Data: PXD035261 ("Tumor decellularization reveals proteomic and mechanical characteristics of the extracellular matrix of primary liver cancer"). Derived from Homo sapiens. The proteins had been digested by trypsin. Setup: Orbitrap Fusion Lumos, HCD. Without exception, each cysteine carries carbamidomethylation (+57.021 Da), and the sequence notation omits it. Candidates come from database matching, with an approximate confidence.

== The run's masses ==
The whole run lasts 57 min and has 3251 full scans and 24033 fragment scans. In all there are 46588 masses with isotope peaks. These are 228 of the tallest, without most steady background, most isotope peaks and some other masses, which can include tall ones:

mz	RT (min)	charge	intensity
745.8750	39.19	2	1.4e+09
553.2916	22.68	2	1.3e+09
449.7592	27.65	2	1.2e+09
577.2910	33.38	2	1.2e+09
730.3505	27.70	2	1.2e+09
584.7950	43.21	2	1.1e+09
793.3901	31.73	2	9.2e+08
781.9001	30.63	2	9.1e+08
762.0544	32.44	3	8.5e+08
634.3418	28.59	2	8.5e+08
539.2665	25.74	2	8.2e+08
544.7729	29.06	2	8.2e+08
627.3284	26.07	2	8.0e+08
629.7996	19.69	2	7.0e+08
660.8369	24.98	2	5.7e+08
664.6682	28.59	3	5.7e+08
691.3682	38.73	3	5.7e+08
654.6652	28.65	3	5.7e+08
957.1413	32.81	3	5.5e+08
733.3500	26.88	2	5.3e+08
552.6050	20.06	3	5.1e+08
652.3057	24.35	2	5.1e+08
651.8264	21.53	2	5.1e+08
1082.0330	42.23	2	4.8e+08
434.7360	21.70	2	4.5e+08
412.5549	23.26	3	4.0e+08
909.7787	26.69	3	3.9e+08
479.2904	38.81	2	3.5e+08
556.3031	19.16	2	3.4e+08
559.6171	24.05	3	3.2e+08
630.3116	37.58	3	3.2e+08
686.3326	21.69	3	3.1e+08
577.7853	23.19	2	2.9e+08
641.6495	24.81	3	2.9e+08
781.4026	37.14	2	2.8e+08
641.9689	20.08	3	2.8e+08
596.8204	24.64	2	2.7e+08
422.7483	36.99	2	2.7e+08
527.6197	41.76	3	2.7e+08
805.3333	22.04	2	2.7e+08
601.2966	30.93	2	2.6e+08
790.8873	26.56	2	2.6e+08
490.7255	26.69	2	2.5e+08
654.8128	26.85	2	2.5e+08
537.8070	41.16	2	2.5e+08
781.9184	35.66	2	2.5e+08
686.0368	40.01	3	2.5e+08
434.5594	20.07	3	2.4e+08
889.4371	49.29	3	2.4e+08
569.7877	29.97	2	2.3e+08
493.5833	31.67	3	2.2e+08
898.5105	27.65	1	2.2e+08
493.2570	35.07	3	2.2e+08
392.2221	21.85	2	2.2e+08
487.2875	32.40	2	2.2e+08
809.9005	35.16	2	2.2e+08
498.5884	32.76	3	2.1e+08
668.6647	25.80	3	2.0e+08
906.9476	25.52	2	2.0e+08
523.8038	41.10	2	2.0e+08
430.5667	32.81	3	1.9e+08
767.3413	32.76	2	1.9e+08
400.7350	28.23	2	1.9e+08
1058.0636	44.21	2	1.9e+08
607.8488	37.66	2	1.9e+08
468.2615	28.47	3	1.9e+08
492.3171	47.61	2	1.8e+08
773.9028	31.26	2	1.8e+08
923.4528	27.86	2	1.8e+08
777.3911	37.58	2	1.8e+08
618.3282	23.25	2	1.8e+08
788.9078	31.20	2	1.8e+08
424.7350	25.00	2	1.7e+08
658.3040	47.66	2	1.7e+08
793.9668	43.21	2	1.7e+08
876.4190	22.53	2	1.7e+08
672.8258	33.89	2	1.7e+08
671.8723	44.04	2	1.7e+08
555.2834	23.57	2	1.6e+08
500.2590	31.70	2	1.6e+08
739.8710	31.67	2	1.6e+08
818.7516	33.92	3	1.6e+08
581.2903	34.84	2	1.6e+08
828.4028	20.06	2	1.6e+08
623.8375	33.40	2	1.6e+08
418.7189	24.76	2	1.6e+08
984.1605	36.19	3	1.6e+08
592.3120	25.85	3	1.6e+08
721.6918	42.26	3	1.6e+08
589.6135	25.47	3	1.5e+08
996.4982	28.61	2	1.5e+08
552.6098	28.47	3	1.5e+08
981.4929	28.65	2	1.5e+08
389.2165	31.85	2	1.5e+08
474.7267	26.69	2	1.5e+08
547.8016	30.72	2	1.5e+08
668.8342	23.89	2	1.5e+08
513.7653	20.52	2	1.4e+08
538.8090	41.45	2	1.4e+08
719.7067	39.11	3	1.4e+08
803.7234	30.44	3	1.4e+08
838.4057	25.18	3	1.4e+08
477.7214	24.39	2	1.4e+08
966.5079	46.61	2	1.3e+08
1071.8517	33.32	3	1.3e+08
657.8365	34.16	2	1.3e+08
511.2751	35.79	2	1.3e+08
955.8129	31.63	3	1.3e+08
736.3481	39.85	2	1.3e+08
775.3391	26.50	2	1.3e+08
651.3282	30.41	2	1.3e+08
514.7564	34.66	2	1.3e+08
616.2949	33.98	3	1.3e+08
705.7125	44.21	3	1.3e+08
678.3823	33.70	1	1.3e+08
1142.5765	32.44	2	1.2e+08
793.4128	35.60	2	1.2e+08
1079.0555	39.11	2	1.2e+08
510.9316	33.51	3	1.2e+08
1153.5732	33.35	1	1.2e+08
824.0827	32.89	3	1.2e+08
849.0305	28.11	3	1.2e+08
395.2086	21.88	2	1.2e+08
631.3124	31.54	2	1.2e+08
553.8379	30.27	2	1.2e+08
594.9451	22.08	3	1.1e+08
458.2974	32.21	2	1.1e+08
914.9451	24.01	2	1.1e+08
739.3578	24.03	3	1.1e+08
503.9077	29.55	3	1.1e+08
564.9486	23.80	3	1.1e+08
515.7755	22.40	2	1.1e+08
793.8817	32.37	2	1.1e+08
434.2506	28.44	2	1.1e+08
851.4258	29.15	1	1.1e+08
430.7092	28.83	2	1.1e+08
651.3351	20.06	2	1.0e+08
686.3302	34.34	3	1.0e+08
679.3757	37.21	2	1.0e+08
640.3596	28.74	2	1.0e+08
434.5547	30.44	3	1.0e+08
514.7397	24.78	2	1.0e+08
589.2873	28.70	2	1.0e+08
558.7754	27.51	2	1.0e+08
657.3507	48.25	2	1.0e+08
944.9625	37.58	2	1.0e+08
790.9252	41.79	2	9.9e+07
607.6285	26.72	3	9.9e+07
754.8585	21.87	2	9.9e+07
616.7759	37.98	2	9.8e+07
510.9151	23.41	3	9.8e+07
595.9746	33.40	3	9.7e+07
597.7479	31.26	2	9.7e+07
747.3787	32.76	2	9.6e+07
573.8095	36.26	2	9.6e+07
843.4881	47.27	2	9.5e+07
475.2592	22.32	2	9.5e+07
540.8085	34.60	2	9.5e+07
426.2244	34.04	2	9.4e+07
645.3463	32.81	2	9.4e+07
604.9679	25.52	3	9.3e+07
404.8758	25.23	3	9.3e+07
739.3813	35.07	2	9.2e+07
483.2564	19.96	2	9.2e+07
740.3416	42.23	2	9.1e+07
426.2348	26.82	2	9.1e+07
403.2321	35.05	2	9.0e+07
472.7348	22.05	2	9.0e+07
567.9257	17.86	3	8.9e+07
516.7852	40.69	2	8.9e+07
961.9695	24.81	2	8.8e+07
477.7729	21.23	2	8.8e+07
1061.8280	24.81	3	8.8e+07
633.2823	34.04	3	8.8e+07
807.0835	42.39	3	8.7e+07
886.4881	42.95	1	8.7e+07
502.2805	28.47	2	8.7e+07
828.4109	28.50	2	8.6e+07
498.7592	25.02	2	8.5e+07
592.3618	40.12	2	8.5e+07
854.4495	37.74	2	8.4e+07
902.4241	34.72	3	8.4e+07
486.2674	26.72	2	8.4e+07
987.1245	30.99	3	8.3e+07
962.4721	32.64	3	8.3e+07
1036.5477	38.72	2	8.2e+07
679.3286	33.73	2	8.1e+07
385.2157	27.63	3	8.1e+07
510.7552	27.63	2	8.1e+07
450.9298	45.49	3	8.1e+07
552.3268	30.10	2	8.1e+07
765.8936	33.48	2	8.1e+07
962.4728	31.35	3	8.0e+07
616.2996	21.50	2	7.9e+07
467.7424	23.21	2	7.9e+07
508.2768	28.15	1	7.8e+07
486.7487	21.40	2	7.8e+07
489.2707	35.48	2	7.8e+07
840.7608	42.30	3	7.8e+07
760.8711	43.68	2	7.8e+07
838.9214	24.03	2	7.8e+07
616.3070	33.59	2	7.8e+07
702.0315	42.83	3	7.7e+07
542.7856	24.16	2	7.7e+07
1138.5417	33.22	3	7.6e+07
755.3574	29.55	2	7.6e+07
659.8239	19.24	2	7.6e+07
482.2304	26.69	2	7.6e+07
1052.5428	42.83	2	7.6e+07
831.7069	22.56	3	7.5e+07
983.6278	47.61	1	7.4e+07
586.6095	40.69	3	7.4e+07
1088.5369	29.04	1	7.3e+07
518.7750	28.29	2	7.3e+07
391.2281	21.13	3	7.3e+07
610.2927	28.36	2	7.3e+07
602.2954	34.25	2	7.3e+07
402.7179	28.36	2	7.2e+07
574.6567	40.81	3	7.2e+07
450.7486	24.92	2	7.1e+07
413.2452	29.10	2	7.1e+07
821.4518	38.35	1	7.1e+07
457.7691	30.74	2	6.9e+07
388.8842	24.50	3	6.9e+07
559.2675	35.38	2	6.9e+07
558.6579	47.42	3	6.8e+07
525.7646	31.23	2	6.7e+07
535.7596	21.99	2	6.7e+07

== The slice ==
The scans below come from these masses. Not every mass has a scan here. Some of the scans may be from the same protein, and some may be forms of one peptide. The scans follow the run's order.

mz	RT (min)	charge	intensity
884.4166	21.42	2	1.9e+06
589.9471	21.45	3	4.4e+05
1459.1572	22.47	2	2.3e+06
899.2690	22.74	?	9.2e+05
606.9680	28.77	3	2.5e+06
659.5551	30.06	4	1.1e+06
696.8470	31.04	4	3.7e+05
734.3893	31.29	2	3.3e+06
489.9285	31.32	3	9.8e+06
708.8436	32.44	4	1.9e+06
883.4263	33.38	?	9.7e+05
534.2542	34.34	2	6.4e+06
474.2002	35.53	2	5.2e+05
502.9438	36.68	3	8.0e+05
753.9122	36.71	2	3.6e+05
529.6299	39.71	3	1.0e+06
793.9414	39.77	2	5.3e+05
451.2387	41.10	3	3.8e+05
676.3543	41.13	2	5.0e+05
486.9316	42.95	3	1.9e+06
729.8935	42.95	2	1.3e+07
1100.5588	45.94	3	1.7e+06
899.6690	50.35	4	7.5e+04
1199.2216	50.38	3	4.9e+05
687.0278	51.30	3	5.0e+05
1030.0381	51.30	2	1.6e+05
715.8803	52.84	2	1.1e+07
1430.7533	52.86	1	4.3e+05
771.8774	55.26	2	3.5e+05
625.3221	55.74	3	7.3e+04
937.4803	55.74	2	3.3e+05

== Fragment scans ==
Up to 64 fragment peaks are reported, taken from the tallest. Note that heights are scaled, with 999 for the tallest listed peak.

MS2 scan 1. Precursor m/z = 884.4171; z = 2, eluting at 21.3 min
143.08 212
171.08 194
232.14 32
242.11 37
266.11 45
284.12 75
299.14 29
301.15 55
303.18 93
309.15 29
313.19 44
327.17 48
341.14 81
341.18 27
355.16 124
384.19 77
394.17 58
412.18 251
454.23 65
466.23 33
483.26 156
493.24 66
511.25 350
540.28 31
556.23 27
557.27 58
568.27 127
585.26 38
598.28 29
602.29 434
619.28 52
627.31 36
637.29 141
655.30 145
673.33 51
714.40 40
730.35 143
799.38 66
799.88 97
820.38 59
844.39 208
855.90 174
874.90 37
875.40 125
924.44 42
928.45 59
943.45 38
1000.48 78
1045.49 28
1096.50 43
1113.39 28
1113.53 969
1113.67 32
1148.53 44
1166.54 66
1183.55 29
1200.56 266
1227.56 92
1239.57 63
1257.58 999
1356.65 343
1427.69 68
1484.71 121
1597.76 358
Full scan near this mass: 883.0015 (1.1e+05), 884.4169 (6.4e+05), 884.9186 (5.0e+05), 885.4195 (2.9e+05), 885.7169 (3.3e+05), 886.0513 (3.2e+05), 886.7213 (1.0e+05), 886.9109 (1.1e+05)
Assignments: y2 +GR 232.14, y3 +A 303.18, y6 +P[Oxidation]GE 602.29, y7 +A 673.33, y8 +G 730.35, y9 +N 844.39, y10 +V 943.45, y11 +G 1000.48, y12 +P[Oxidation] 1113.53, y12^2 557.27, y13 +S 1200.56, y14 +G 1257.58, y15 +V 1356.65, y16 +A 1427.69, y17 +G 1484.71, y18 +P[Oxidation] 1597.76, y18^2 799.38, y19^2 +P[Oxidation] 855.90, b2 +GP[Oxidation] 171.08, b3 +P[Oxidation] 284.12, b4 +G 341.14, b5 +A 412.18, b6 +V 511.25, b7 +G 568.27, b8 +S 655.30, b11 +P[Oxidation]GV 924.44, b14 +NGA 1166.54, y6-NH3 585.26, y12-NH3 1096.50, y14-H2O 1239.57, b3-H2O 266.11, b5-H2O 394.17, b6-H2O 493.24, b8-H2O 637.29, b14-H2O 1148.53, a2 143.08, a5 384.19, a6 483.26, a7 540.28, a8 627.31, p-H2O^2 875.40, int(P[Oxidation]GA) 242.11, int(GAP[Oxidation]G) 299.14, int(P[Oxidation]GAV) 341.18, int(P[Oxidation]P[Oxidation]GA) 355.16, int(P[Oxidation]P[Oxidation]GAV) 454.23, y18^2 13C 799.88
Assignment: GP[Oxidation]P[Oxidation]GAVGSP[Oxidation]GVNGAP[Oxidation]GEAGR - 0.75
Source protein: Collagen alpha-2(I) chain (COL1A2, P08123), if the peptide is right

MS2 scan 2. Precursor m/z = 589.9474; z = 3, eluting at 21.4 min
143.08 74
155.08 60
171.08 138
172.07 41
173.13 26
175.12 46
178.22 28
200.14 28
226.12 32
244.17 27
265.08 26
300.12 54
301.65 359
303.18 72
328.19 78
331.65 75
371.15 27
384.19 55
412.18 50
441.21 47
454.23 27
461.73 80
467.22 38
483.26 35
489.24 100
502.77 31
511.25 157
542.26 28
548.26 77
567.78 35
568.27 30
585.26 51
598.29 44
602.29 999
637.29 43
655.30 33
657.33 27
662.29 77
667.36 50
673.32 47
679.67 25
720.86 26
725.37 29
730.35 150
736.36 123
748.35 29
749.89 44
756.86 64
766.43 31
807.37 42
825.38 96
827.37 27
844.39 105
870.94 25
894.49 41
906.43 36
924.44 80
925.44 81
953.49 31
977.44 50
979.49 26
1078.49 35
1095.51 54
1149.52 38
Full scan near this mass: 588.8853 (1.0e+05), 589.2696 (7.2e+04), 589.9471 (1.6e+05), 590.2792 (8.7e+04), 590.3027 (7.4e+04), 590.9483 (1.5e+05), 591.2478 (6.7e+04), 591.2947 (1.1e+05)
Assignments: y1 +R 175.12, y3 +AG 303.18, y5 +GE 489.24, y6 +P[Oxidation] 602.29, y6^2 301.65, y7 +A 673.32, y8 +G 730.35, y9 +N 844.39, b2 +GP[Oxidation] 171.08, b5 +P[Oxidation]GA 412.18, b6 +V 511.25, b7 +G 568.27, b8 +S 655.30, b10 +P[Oxidation]G 825.38, b11 +V 924.44, b13 +NG 1095.51, y6-NH3 585.26, y9-NH3 827.37, y10-H2O 925.44, y12-H2O^2 548.26, b8-H2O 637.29, b10-H2O 807.37, b11-H2O 906.43, b14-NH3 1149.52, a2 143.08, a5 384.19, a6 483.26, int(NG) 172.07, int(P[Oxidation]GE) 300.12, int(AP[Oxidation]GE) 371.15, int(P[Oxidation]GVNG) 441.21, int(P[Oxidation]P[Oxidation]GAV) 454.23
Assignment: GP[Oxidation]P[Oxidation]GAVGSP[Oxidation]GVNGAP[Oxidation]GEAGR - 0.70
Source protein: Collagen alpha-2(I) chain (COL1A2, P08123), if the peptide is right

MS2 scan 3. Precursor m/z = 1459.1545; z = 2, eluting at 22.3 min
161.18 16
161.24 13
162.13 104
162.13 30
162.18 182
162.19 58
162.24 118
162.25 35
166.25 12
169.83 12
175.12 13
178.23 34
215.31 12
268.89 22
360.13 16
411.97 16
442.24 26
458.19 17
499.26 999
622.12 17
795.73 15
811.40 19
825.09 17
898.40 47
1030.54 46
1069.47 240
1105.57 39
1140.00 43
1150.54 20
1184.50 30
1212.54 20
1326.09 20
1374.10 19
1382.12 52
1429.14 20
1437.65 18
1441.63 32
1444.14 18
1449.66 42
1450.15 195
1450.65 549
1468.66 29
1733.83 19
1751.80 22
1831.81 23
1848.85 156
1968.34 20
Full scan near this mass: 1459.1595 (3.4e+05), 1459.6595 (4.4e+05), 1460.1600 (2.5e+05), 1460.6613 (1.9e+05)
Assignments: y1 +R 175.12, y4 +PP[Oxidation]G 442.24, y5 +G 499.26, y9 898.40, y11 +GN 1069.47, y12 +D 1184.50, y15 +AGR 1468.66, y24^2 1140.00, y30^2 1382.12, b14 1150.54, b17 +P[Oxidation]GE 1449.66, b20 +AGR 1733.83, b21 +D 1848.85, b21-NH3 1831.81, p-H2O^2 1450.15, p-NH3^2 1450.65
Assignment: GPP[Oxidation]GAVGSP[Oxidation]GVNGAP[Oxidation]GEAGRDGNP[Oxidation]GNDGPP[Oxidation]GR - 0.35
Source protein: Collagen alpha-2(I) chain (COL1A2, P08123), if the peptide is right

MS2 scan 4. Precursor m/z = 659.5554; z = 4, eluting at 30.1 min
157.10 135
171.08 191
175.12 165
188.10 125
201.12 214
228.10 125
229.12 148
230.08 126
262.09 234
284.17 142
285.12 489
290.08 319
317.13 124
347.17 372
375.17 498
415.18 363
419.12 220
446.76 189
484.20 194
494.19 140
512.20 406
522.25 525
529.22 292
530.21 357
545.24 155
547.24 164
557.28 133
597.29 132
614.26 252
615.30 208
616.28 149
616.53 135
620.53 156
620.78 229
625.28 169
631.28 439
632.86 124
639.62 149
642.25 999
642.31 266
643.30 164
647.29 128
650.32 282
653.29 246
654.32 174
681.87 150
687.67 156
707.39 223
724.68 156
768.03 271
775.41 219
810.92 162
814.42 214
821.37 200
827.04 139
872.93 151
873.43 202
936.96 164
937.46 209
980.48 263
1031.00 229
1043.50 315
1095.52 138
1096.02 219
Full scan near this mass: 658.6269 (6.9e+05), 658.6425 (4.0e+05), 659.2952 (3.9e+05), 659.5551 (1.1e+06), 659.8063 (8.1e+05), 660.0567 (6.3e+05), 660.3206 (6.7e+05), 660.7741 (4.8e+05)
Assignments: y2 +HK 284.17, y5 +FLY 707.39, y7^2 +GK 446.76, y14^2 872.93, y16^2 +GA 936.96, y17^2 +S 980.48, y18^2 +T 1031.00, y18^3 687.67, y19^2 +E 1095.52, y21^3 +CE 827.04, y21^4 620.53, b2 +GV 157.10, b3 +C 317.13, y11-NH3^2 654.32, y21^4 13C 620.78, y14^2 13C 873.43, y16^2 13C 937.46, y19^2 13C 1096.02
Assignment: GVCEETSGAYEKTDTDGKFLYHK - 0.90
Source protein: Protein AMBP (AMBP, P02760)

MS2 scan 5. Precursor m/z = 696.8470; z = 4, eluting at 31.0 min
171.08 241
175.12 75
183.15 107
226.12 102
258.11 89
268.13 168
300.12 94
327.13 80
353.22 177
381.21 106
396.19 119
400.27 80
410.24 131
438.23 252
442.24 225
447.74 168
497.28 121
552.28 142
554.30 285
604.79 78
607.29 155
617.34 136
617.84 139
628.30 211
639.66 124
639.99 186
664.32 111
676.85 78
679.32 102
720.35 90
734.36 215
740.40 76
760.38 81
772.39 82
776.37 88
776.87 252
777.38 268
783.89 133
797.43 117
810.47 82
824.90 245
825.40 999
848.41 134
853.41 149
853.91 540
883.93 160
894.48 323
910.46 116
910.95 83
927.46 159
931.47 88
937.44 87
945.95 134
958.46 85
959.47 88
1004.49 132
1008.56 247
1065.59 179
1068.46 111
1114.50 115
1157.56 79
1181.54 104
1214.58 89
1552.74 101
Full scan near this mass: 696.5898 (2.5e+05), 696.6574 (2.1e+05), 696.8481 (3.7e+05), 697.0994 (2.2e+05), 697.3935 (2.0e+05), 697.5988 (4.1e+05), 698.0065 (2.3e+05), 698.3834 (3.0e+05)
Assignments: y1 +R 175.12, y5 497.28, y6 +G 554.30, y8 +SV 740.40, y9 +G 797.43, y10 +P 894.48, y10^2 447.74, y22^2 1004.49, b6 607.29, b7 +G 664.32, b16^2 760.38, b20^2 945.95, y19-H2O^2 853.91, y20-NH3^2 910.95, b20-NH3^2 937.44, int(GAP) 226.12
Assignment: GHNGLQGLP[Oxidation]GIAGHHGDQGAPGSVGPAGPR - 0.35
Source protein: Collagen alpha-2(I) chain (COL1A2, P08123), if the peptide is right

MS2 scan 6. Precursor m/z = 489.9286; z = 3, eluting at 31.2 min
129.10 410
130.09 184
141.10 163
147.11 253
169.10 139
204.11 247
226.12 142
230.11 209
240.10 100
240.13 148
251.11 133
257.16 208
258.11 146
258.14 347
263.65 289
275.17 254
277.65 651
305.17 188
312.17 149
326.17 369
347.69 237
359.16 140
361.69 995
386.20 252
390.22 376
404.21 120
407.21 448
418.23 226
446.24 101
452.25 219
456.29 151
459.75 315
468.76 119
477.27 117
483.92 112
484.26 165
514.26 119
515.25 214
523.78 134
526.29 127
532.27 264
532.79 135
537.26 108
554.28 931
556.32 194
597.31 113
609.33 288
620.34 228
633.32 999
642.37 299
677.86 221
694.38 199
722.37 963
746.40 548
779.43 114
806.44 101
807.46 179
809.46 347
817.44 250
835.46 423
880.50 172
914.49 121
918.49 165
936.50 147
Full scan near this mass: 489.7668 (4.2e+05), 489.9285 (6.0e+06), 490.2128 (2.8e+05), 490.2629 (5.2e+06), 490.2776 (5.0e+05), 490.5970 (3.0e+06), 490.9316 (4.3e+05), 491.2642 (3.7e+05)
Assignments: y1 +K 147.11, y2 +Q 275.17, y3 +E 404.21, y4 +Q 532.27, y5 +T 633.32, y6 +L 746.40, y7 +A 817.44, y8 +P 914.49, y10^2 +RF 609.33, y11^2 +H 677.86, y11^3 452.25, b2 +[Acetyl]-AH 251.11, b3 +R 407.21, b3^2 204.11, b4 +F 554.28, b4^2 277.65, b5^2 +P 326.17, b6 +A 722.37, b6^2 361.69, b7 +L 835.46, b7^2 418.23, b8 +T 936.50, b8^2 468.76, b9^2 +Q 532.79, b10^2 +E 597.31, y1-H2O 129.10, y1-NH3 130.09, y2-H2O 257.16, y2-NH3 258.14, y3-H2O 386.20, y4-H2O 514.26, y4-NH3 515.25, b4-NH3 537.26, b8-H2O 918.49, b8-H2O^2 459.75, b9-H2O^2 523.78, a4 526.29, a6 694.38, a7 807.46, p-H2O^3 483.92, p-NH3^3 484.26, int(PA-CO) 141.10, int(PA) 169.10, int(TQ) 230.11, int(QE-H2O) 240.10, int(QE) 258.11, int(TQE) 359.16
Assignment: [Acetyl]-AHRFPALTQEQK - 0.99
Source protein: Fructose-bisphosphate aldolase B (ALDOB, P05062)

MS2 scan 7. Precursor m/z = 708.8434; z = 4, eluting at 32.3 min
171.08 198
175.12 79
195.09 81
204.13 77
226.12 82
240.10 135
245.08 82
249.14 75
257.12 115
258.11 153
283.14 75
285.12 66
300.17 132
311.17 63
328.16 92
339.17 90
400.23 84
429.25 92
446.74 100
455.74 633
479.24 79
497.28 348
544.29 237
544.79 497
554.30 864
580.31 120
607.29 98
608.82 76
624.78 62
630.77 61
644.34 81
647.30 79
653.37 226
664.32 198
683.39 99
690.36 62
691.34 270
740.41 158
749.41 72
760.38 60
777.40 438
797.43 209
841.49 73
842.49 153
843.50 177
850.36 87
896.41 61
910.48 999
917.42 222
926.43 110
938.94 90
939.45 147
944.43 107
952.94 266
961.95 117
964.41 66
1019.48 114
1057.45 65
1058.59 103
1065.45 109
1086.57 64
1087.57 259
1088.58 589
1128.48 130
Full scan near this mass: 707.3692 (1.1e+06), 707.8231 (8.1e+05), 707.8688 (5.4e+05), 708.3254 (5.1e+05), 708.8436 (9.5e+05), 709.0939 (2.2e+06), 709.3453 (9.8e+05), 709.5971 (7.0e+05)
Assignments: y1 +R 175.12, y4 +AGP 400.23, y5 +P 497.28, y5^2 249.14, y6 +G 554.30, y7 +V 653.37, y8 +S 740.41, y9 +G 797.43, y10 +P[Oxidation] 910.48, y10^2 455.74, b2 +GH 195.09, b5 +NGL 479.24, b6 +Q 607.29, b7 +G 664.32, b8 +L 777.40, b19^2 926.43, b20^2 +A 961.95, y10-H2O^2 446.74, y22-H2O^2 1019.48, b8-NH3 760.38, b19-H2O^2 917.42, b20-H2O^2 952.94, a8 749.41, int(P[Oxidation]G) 171.08, int(GPA) 226.12, int(P[Oxidation]GS-H2O) 240.10, int(QGA) 257.12, int(P[Oxidation]GS) 258.11, int(GPAG) 283.14
Assignment: GHNGLQGLP[Oxidation]GIAGH[Oxidation]H[Oxidation]GDQGAP[Oxidation]GSVGPAGPR - 0.40
Source protein: Collagen alpha-2(I) chain (COL1A2, P08123), if the peptide is right

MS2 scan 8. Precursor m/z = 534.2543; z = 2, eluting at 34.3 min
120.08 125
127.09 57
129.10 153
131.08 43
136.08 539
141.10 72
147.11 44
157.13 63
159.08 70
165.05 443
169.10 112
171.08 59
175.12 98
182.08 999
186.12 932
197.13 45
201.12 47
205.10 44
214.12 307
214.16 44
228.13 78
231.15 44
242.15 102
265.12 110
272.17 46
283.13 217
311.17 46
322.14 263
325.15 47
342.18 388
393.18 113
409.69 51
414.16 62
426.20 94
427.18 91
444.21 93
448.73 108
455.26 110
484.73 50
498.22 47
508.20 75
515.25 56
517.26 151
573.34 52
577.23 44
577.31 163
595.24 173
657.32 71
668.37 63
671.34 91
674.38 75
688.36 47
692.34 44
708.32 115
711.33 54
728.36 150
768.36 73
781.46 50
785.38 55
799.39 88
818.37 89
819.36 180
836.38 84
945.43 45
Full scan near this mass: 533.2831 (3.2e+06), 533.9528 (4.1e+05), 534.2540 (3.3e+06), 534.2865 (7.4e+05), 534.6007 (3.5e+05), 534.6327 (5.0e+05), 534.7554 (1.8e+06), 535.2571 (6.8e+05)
Assignments: y1 +Y 182.08, b2 +LQ 242.15, b4 +SD 444.21, b3-H2O 311.17, b4-H2O 426.20, b4-NH3 427.18, a2 214.16, Imm-Y 136.08
Assignment: LQSDEAKNY - 0.30
Source protein: Mitogen-activated protein kinase 12 (MAPK12, P53778), if the peptide is right

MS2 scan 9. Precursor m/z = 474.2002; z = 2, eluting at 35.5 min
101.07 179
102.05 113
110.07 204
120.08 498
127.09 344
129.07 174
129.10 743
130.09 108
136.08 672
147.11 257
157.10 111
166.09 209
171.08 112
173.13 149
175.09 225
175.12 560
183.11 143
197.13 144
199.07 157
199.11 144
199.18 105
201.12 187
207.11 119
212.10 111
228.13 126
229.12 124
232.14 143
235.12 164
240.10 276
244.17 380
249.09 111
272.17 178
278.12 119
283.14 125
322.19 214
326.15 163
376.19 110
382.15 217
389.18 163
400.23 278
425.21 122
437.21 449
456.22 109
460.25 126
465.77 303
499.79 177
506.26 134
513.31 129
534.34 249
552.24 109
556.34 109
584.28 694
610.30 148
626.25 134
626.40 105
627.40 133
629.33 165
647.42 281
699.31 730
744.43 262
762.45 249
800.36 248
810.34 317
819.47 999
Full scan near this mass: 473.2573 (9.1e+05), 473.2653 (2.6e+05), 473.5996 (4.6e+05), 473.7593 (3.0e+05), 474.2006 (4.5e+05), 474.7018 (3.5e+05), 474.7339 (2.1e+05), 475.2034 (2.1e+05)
Assignments: y1 +F 166.09, y2 +R 322.19, y3 +D 437.21, y4 +F 584.28, y5 +D 699.31, y6 +T 800.36, b2 +M[Oxidation]T 249.09, Imm-F 120.08
Assignment: M[Oxidation]TDFDRF - 0.99
Source protein: Large ribosomal subunit protein eL14 (RPL14, P50914)

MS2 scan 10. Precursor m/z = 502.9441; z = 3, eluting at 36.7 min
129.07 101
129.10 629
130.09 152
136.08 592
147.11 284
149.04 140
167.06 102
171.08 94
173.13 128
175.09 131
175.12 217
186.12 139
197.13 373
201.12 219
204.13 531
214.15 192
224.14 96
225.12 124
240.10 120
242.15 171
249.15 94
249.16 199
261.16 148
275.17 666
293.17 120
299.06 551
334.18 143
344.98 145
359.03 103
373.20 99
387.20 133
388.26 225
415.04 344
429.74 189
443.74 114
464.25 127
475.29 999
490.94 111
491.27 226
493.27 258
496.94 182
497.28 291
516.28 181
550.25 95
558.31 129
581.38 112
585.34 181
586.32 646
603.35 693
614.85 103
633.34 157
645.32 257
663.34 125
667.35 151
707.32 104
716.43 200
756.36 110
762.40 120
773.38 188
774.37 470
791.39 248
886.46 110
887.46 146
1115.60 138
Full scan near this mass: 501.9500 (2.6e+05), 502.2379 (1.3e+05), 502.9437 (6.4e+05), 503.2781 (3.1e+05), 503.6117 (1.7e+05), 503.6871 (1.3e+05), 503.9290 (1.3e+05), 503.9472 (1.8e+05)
Assignments: y1 +K 147.11, y2 +G 204.13, y3 +A 275.17, y4 +L 388.26, y5 +S 475.29, y6 +Q 603.35, y7 +L 716.43, y11^2 633.34, b2 +QI 242.15, b6 791.39, y1-H2O 129.10, y1-NH3 130.09, y2-H2O 186.12, y6-H2O 585.34, y6-NH3 586.32, y6-H2O^2 293.17, b2-H2O 224.14, b2-NH3 225.12, b4-NH3 516.28, b5-NH3 645.32, b6-H2O 773.38, b6-NH3 774.37, b6-H2O^2 387.20, b7-H2O 886.46, b7-NH3 887.46, b7-H2O^2 443.74, a2 214.15, p-H2O^3 496.94, int(AG) 129.07, int(SL-CO) 173.13, int(SL) 201.12, int(KYEE) 550.25, Imm-Y 136.08, p-H2O^3 13C 497.28
Assignment: QIKYEELQSLAGK - 0.99
Source protein: Keratin, type II cytoskeletal 8 (KRT8, P05787) (or a close relative)

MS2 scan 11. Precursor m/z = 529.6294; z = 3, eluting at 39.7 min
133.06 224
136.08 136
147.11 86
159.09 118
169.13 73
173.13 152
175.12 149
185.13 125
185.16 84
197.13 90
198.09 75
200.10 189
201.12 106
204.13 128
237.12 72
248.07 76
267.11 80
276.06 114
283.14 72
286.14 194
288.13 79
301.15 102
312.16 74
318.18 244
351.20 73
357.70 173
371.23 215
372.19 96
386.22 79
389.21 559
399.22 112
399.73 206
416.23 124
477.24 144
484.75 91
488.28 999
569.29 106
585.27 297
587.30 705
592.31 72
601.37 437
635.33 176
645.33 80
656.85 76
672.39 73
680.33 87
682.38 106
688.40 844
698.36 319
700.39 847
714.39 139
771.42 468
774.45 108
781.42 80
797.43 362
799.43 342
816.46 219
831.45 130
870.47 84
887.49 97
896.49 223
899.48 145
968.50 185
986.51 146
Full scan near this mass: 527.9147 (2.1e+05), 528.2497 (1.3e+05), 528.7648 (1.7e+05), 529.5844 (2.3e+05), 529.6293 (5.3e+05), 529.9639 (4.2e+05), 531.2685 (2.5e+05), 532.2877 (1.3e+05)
Assignments: y1 +K 147.11, y2 +G 204.13, y3 +N 318.18, y4 +A 389.21, y5 +V 488.28, y6 +I 601.37, y7 +S 688.40, y8 +Q 816.46, y9 +A 887.49, b3 +KEL 371.23, b5 +SE 587.30, b6 +I 700.39, b7 +A 771.42, b7^2 386.22, b8 +Q 899.48, b9 +S 986.51, y3-NH3 301.15, y4-NH3 372.19, y8-NH3 799.43, y8-H2O^2 399.73, y9-NH3 870.47, b5-H2O 569.29, b6-H2O 682.38, b9-H2O 968.50, b9-H2O^2 484.75, a6 672.39, int(LS-CO) 173.13, int(IA) 185.13, int(AQ) 200.10, int(LS) 201.12
Assignment: KELSEIAQSIVANGK - 0.99
Source protein: Fructose-bisphosphate aldolase B (ALDOB, P05062)

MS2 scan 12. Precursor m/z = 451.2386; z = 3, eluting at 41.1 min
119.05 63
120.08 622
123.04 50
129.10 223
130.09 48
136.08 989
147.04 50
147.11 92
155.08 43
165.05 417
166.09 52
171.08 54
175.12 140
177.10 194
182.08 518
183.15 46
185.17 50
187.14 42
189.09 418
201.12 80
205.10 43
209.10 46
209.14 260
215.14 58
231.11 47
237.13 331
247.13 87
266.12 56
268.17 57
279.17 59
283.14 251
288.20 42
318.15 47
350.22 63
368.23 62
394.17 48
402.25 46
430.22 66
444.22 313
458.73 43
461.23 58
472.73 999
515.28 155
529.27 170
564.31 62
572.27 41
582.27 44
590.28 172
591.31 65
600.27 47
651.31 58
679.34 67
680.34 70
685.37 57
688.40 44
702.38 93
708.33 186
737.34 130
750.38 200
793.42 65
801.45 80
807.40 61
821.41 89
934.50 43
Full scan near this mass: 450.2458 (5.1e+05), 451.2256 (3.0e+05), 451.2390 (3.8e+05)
Assignments: y1 +Y 182.08, b2 +HV 237.13, b3 +L 350.22, b5 +VD 564.31, b6 +D 679.34, b7 +A 750.38, b8^2 +H 444.22, b9^2 +G 472.73, b10^2 +L 529.27, a2 209.14, int(AH) 209.10, int(AHG) 266.12, Imm-Y 136.08
Assignment: HVLVDDAHGLLY - 0.99
Source protein: Carbohydrate sulfotransferase 13 (CHST13, Q8NET6)

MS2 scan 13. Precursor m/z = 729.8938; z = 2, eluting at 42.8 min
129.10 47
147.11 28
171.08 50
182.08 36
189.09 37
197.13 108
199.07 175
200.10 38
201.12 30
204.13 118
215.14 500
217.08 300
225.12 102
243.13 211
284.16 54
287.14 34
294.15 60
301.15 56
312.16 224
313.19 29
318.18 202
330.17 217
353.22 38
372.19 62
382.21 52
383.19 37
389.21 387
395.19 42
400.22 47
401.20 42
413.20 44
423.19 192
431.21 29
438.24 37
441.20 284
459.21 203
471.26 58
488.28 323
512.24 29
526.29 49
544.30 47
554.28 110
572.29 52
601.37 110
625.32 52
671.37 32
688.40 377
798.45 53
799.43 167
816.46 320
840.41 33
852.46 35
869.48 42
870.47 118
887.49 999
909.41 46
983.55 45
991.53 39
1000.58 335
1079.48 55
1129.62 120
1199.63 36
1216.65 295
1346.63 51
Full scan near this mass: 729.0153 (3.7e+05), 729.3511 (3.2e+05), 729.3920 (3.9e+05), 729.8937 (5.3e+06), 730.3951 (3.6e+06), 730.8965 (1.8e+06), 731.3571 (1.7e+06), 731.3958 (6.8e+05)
Against scan 11, the neutral mass is about 128.09 Da lighter. The peaks in common include scan 11's y2, y3, y4, y5, y6, y7, y8 and y9. Moved by the same mass: that scan's b3 to 243.13 (b2 here), b5 to 459.21 (b4 here), b6 to 572.29 (b5 here).
Assignments: y1 +K 147.11, y2 +G 204.13, y3 +N 318.18, y4 +A 389.21, y5 +V 488.28, y6 +I 601.37, y7 +S 688.40, y8 +Q 816.46, y9 +A 887.49, y10 +I 1000.58, y11 +E 1129.62, y12 +S 1216.65, b2 +EL 243.13, b3 +S 330.17, b4 +E 459.21, b5 +I 572.29, y1-H2O 129.10, y3-NH3 301.15, y4-NH3 372.19, y5-NH3 471.26, y7-NH3 671.37, y8-H2O 798.45, y8-NH3 799.43, y8-NH3^2 400.22, y9-H2O 869.48, y9-NH3 870.47, y10-NH3 983.55, y12-NH3 1199.63, b2-H2O 225.12, b3-H2O 312.16, b4-H2O 441.20, b5-H2O 554.28, b6-H2O 625.32, b8-H2O 840.41, a2 215.14, a4 431.21, a5 544.30, int(SE-CO) 189.09, int(SE-H2O) 199.07, int(AQ) 200.10, int(LS) 201.12, int(SE) 217.08, int(AQS) 287.14, int(IAQ) 313.19, int(SEIA) 401.20
Assignment: ELSEIAQSIVANGK - 0.99
Source protein: Fructose-bisphosphate aldolase B (ALDOB, P05062)

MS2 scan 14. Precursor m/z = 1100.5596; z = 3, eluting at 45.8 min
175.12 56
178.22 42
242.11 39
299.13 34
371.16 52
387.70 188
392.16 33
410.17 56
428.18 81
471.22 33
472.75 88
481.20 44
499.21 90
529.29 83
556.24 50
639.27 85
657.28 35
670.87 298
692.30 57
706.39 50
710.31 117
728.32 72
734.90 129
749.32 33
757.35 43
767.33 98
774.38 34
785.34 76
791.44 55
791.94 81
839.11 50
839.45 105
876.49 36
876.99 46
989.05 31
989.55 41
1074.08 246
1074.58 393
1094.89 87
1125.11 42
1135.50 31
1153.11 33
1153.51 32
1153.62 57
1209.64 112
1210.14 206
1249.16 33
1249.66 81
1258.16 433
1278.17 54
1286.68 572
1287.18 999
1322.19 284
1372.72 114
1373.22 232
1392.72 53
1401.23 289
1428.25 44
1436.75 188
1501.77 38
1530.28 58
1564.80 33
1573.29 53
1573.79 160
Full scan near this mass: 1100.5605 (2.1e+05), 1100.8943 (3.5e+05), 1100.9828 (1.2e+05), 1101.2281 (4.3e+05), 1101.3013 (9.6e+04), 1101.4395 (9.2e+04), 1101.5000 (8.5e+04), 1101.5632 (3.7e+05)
Assignments: y1 +R 175.12, y7 774.38, y7^2 387.70, y9^2 +GL 472.75, y10^2 +L 529.29, y13^2 +P[Oxidation]GI 670.87, y14^2 +A 706.39, y15^2 +G 734.90, y16^2 +L 791.44, y18^2 +GL 876.49, y20^2 +PQ 989.05, y22^2 +P[Oxidation]G 1074.08, y24^2 +GT 1153.11, y25^2 +P[Oxidation] 1209.64, y26^2 +P 1258.16, y27^2 +G 1286.68, y28^2 +A 1322.19, y29^2 +T 1372.72, y30^2 +G 1401.23, y31^2 +A 1436.75, y34^2 +SGE 1573.29, b3 +GPS 242.11, b4 +G 299.13, b5 +E 428.18, b6 +A 499.21, b7 +G 556.24, b8 +T 657.28, b9 +A 728.32, b10 +G 785.34, b14 1153.51, y7-NH3 757.35, y26-H2O^2 1249.16, y26-NH3^2 1249.66, y27-NH3^2 1278.17, y30-NH3^2 1392.72, b5-H2O 410.17, b6-H2O 481.20, b8-H2O 639.27, b9-H2O 710.31, b10-H2O 767.33, b14-H2O 1135.50, a6 471.22, p-NH3^3 1094.89, int(PSGE) 371.16, y16^2 13C 791.94, y18^2 13C 876.99, y20^2 13C 989.55, y22^2 13C 1074.58, y24^2 13C 1153.62, y25^2 13C 1210.14, y27^2 13C 1287.18, y29^2 13C 1373.22, y34^2 13C 1573.79
Assignment: GPSGEAGTAGPP[Oxidation]GTP[Oxidation]GPQGLLGAP[Oxidation]GILGLP[Oxidation]GSRGER - 0.75
Source protein: Collagen alpha-2(I) chain (COL1A2, P08123), if the peptide is right

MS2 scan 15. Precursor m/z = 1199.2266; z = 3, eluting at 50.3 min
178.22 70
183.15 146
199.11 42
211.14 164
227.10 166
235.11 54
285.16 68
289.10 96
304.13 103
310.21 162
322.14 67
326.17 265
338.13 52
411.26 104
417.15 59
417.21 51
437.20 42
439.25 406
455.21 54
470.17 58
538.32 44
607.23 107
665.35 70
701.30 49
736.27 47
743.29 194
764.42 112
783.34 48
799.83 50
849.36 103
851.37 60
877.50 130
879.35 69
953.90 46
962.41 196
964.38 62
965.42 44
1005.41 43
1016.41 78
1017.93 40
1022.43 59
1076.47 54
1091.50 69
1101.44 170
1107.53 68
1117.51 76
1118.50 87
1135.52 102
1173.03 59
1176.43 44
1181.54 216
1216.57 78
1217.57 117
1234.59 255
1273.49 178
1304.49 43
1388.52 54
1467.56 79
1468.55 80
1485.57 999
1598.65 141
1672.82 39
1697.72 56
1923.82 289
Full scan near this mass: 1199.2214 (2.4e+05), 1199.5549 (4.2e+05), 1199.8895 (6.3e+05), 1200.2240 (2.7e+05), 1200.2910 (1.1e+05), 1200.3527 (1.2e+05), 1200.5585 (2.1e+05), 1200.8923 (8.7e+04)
Assignments: y3 +CQY 470.17, y4 +H 607.23, y5 +E 736.27, y6 +L 849.36, y7 +D 964.38, y8 +H 1101.44, y10 +GD 1273.49, y11 +D 1388.52, y12 +P 1485.57, y12^2 743.29, y13 +I 1598.65, y13^2 799.83, y14 +V 1697.72, y16 +PE 1923.82, y16^2 962.41, y18^2 +VE 1076.47, y20^2 +PI 1181.54, b2 +YA 235.11, b3 +S 322.14, b7 851.37, b8 +N 965.42, b9 +G 1022.43, b10 +L 1135.52, b11 +V 1234.59, b15 1672.82, y12-H2O 1467.56, y12-NH3 1468.55, y16-NH3^2 953.90, y17-H2O^2 1017.93, y20-NH3^2 1173.03, b3-H2O 304.13, b4-H2O 417.21, b9-NH3 1005.41, b10-H2O 1117.51, b10-NH3 1118.50, b11-H2O 1216.57, b11-NH3 1217.57, a10 1107.53, int(PI-CO) 183.15, int(EP-CO) 199.11, int(PI) 211.14, int(EP) 227.10, int(NGL) 285.16, int(CQ) 289.10, int(LVP) 310.21, int(VEP) 326.17, int(CQQ) 417.15, int(PIVE) 439.25, int(VEPE) 455.21, int(PIVEPE) 665.35
Assignment: YASICQQNGLVPIVEPEVIPDGDHDLEHCQY - 0.99
Source protein: Fructose-bisphosphate aldolase B (ALDOB, P05062)

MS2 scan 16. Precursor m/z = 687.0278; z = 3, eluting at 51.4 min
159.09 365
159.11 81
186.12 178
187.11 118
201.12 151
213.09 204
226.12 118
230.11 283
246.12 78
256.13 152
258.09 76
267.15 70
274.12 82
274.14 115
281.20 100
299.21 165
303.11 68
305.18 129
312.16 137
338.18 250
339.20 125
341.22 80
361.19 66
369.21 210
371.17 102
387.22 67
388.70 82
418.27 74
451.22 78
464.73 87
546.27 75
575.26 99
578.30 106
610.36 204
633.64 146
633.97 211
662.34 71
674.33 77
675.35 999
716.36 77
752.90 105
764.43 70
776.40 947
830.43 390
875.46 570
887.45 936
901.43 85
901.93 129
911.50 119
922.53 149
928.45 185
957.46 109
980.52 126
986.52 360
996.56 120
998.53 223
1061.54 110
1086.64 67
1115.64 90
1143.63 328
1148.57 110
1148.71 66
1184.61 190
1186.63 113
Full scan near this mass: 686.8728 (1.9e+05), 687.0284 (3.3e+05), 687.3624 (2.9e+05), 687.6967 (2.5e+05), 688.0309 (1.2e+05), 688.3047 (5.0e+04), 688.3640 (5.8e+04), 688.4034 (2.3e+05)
Assignments: y3 +SAK 305.18, y4 +I 418.27, y5 +C 578.30, y6 +P 675.35, y6^2 338.18, y7 +T 776.40, y7^2 388.70, y8 +V 875.46, y9 +W 1061.54, y10 +S 1148.57, b2 +GK 186.12, b3 +I 299.21, b6 +PDV 610.36, b8 +PG 764.43, b9 +F 911.50, b10 +S 998.53, b11 +W 1184.61, y2-NH3 201.12, y13-H2O^2 716.36, b3-H2O 281.20, b10-H2O 980.52, int(PD) 213.09, int(SW-CO) 246.12, int(PC) 258.09, int(SW) 274.12, int(PDV) 312.16, int(PCI) 371.17, int(PGFSW) 575.26, int(PGFSWV) 674.33, Imm-W 159.09
Assignment: GKIPDVPGFSWVTPCISAK - 0.99
Source protein: Arginase-1 (ARG1, P05089)

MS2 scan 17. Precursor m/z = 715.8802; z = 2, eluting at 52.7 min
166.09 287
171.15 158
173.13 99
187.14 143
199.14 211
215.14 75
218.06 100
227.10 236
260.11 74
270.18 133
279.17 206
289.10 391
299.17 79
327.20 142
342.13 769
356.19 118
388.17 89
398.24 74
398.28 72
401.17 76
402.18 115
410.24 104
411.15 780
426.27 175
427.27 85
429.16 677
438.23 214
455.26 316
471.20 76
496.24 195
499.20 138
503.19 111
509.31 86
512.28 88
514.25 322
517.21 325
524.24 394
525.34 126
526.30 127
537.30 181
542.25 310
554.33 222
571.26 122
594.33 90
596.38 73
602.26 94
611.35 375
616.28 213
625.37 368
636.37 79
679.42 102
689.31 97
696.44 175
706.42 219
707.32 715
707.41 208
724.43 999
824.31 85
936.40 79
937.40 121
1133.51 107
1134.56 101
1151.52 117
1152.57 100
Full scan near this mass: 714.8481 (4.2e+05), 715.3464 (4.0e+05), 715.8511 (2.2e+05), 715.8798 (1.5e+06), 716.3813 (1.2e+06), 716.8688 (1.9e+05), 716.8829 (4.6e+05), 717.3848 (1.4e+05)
Assignments: y1 +F 166.09, y2 +I 279.17, y6 707.32, b2 +VV 199.14, b3 +A 270.18, b4 +Q 398.24, b5 +G 455.26, b6 +V 554.33, b7 +G 611.35, b8 +I 724.43, y6-H2O 689.31, b5-NH3 438.23, b6-NH3 537.30, b7-NH3 594.33, b8-H2O 706.42, b8-NH3 707.41, a2 171.15, a5 427.27, a8 696.44, int(VAQ) 299.17, int(GVGI) 327.20, int(PED) 342.13, int(VAQG) 356.19, int(PEDS) 429.16, int(PEDSI) 542.25
Assignment: VVAQGVGIPEDSIF - 0.99
Source protein: Protein AMBP (AMBP, P02760)

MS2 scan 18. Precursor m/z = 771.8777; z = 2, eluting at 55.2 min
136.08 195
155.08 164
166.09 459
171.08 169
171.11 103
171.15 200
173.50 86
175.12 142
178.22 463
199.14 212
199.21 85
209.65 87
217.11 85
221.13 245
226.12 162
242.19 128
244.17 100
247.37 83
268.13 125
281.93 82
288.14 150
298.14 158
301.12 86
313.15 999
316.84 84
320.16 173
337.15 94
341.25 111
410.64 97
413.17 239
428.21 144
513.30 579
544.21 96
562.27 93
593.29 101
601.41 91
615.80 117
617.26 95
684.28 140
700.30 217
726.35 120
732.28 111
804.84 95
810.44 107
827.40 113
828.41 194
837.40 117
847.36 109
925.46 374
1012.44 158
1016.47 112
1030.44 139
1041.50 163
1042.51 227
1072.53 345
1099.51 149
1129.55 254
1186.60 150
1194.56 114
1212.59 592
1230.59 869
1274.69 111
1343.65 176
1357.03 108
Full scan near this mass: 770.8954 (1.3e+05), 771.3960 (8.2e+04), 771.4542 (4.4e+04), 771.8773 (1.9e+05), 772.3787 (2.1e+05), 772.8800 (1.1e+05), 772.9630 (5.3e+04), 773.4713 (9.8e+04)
Assignments: y1 +F 166.09, y2 +F 313.15, y9 1030.44, b2 +IK 242.19, b3 +V 341.25, b5 +GD 513.30, b8 +PAE 810.44, b9 +D 925.46, b10 +F 1072.53, b11 +G 1129.55, b12 +T 1230.59, b12^2 615.80, y9-H2O 1012.44, b12-H2O 1212.59, int(PAE) 298.14, int(DPAE) 413.17, int(PAEDFG) 617.26
Assignment: IKVGDPAEDFGTFF - 0.99
Source protein: Delta-1-pyrroline-5-carboxylate dehydrogenase, mitochondrial (ALDH4A1, P30038)

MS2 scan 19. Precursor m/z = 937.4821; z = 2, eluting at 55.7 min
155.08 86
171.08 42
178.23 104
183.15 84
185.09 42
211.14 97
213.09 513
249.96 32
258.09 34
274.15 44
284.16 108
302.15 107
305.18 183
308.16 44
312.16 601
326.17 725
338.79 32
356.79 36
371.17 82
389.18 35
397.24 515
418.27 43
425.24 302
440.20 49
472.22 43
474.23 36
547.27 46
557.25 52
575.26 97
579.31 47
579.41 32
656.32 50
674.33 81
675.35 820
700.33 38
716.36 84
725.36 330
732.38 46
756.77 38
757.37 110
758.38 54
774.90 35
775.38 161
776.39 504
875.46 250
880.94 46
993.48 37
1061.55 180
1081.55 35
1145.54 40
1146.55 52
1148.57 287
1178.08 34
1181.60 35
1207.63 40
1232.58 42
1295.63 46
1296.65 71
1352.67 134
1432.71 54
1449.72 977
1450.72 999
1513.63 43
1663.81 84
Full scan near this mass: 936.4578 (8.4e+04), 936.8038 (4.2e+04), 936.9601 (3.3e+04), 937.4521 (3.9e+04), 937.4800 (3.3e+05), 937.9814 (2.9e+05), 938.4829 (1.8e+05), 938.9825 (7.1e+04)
Compared with scan 16, this peptide measures about 185.11 Da lighter. Recurring here: scan 16's y3, y4, y6, y7, y8, y9 and y10. Moved by the same mass: scan 16's b6 to 425.24 (b4 here), b8 to 579.31 (b6 here).
Assignments: y3 +SAK 305.18, y4 +I 418.27, y6 +PC 675.35, y7 +T 776.39, y8 +V 875.46, y9 +W 1061.55, y10 +S 1148.57, y11 +F 1295.63, y12 +G 1352.67, y13 +P 1449.72, y13^2 725.36, y14^2 +V 774.90, y15 +D 1663.81, y16^2 +P 880.94, b2 +IP 211.14, b3 +D 326.17, b4 +V 425.24, b6 +PG 579.31, y7-H2O 758.38, y13-H2O^2 716.36, b3-H2O 308.16, b11-H2O 1181.60, a2 183.15, a4 397.24, int(PG) 155.08, int(PD-CO) 185.09, int(PD) 213.09, int(PC) 258.09, int(PGF) 302.15, int(PDV) 312.16, int(PCI) 371.17, int(PGFS) 389.18, int(TPCI) 472.22, int(SWVT) 474.23, int(PGFSW) 575.26, int(PGFSWV) 674.33, y11 13C 1296.65, y13 13C 1450.72
Assignment: IPDVPGFSWVTPCISAK - 0.99
Source protein: Arginase-1 (ARG1, P05089)

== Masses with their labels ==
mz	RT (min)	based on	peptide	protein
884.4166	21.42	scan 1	GP[Oxidation]P[Oxidation]GAVGSP[Oxidation]GVNGAP[Oxidation]GEAGR (uncertain)	COL1A2, if the peptide is right
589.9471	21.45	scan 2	GP[Oxidation]P[Oxidation]GAVGSP[Oxidation]GVNGAP[Oxidation]GEAGR (uncertain)	COL1A2, if the peptide is right
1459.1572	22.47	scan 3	GPP[Oxidation]GAVGSP[Oxidation]GVNGAP[Oxidation]GEAGRDGNP[Oxidation]GNDGPP[Oxidation]GR (only a guess)	COL1A2, if the peptide is right
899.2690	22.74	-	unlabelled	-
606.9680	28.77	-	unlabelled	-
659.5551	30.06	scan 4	GVCEETSGAYEKTDTDGKFLYHK	AMBP
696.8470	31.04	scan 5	GHNGLQGLP[Oxidation]GIAGHHGDQGAPGSVGPAGPR (only a guess)	COL1A2, if the peptide is right
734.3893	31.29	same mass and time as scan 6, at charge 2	[Acetyl]-AHRFPALTQEQK	ALDOB
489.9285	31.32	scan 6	[Acetyl]-AHRFPALTQEQK	ALDOB
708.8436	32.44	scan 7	GHNGLQGLP[Oxidation]GIAGH[Oxidation]H[Oxidation]GDQGAP[Oxidation]GSVGPAGPR (only a guess)	COL1A2, if the peptide is right
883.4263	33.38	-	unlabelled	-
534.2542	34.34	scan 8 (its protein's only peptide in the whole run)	LQSDEAKNY (only a guess)	MAPK12, if the peptide is right (rests on one peptide)
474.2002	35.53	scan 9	M[Oxidation]TDFDRF	RPL14
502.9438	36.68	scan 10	QIKYEELQSLAGK	KRT8 (or a close relative)
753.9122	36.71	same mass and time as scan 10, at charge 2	QIKYEELQSLAGK	KRT8 (or a close relative)
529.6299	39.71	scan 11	KELSEIAQSIVANGK	ALDOB
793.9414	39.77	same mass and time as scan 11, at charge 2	KELSEIAQSIVANGK	ALDOB
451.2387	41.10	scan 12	HVLVDDAHGLLY	CHST13
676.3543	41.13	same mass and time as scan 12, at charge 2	HVLVDDAHGLLY	CHST13
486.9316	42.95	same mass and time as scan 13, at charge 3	ELSEIAQSIVANGK	ALDOB
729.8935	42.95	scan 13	ELSEIAQSIVANGK	ALDOB
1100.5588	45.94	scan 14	GPSGEAGTAGPP[Oxidation]GTP[Oxidation]GPQGLLGAP[Oxidation]GILGLP[Oxidation]GSRGER (uncertain)	COL1A2, if the peptide is right
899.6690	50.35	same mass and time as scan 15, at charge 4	YASICQQNGLVPIVEPEVIPDGDHDLEHCQY	ALDOB
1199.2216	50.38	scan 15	YASICQQNGLVPIVEPEVIPDGDHDLEHCQY	ALDOB
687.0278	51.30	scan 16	GKIPDVPGFSWVTPCISAK	ARG1
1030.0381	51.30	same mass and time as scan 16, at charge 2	GKIPDVPGFSWVTPCISAK	ARG1
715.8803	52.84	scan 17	VVAQGVGIPEDSIF	AMBP
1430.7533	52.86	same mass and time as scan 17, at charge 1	VVAQGVGIPEDSIF	AMBP
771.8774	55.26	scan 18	IKVGDPAEDFGTFF	ALDH4A1
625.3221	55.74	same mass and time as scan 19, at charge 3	IPDVPGFSWVTPCISAK	ARG1
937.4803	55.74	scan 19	IPDVPGFSWVTPCISAK	ARG1

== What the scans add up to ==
- Scans 4 and 17: 2 peptides of Protein AMBP (AMBP, P02760). These scans cover residues 89-111 and 167-180 of its 352 residues.
- Scans 6, 11, 13 and 15: 4 peptides of Fructose-bisphosphate aldolase B (ALDOB, P05062). These scans cover residues 2-28 and 174-204 of its 364 residues.
- Scans 16 and 19: 2 peptides of Arginase-1 (ARG1, P05089). These scans cover residues 154-172 of its 322 residues.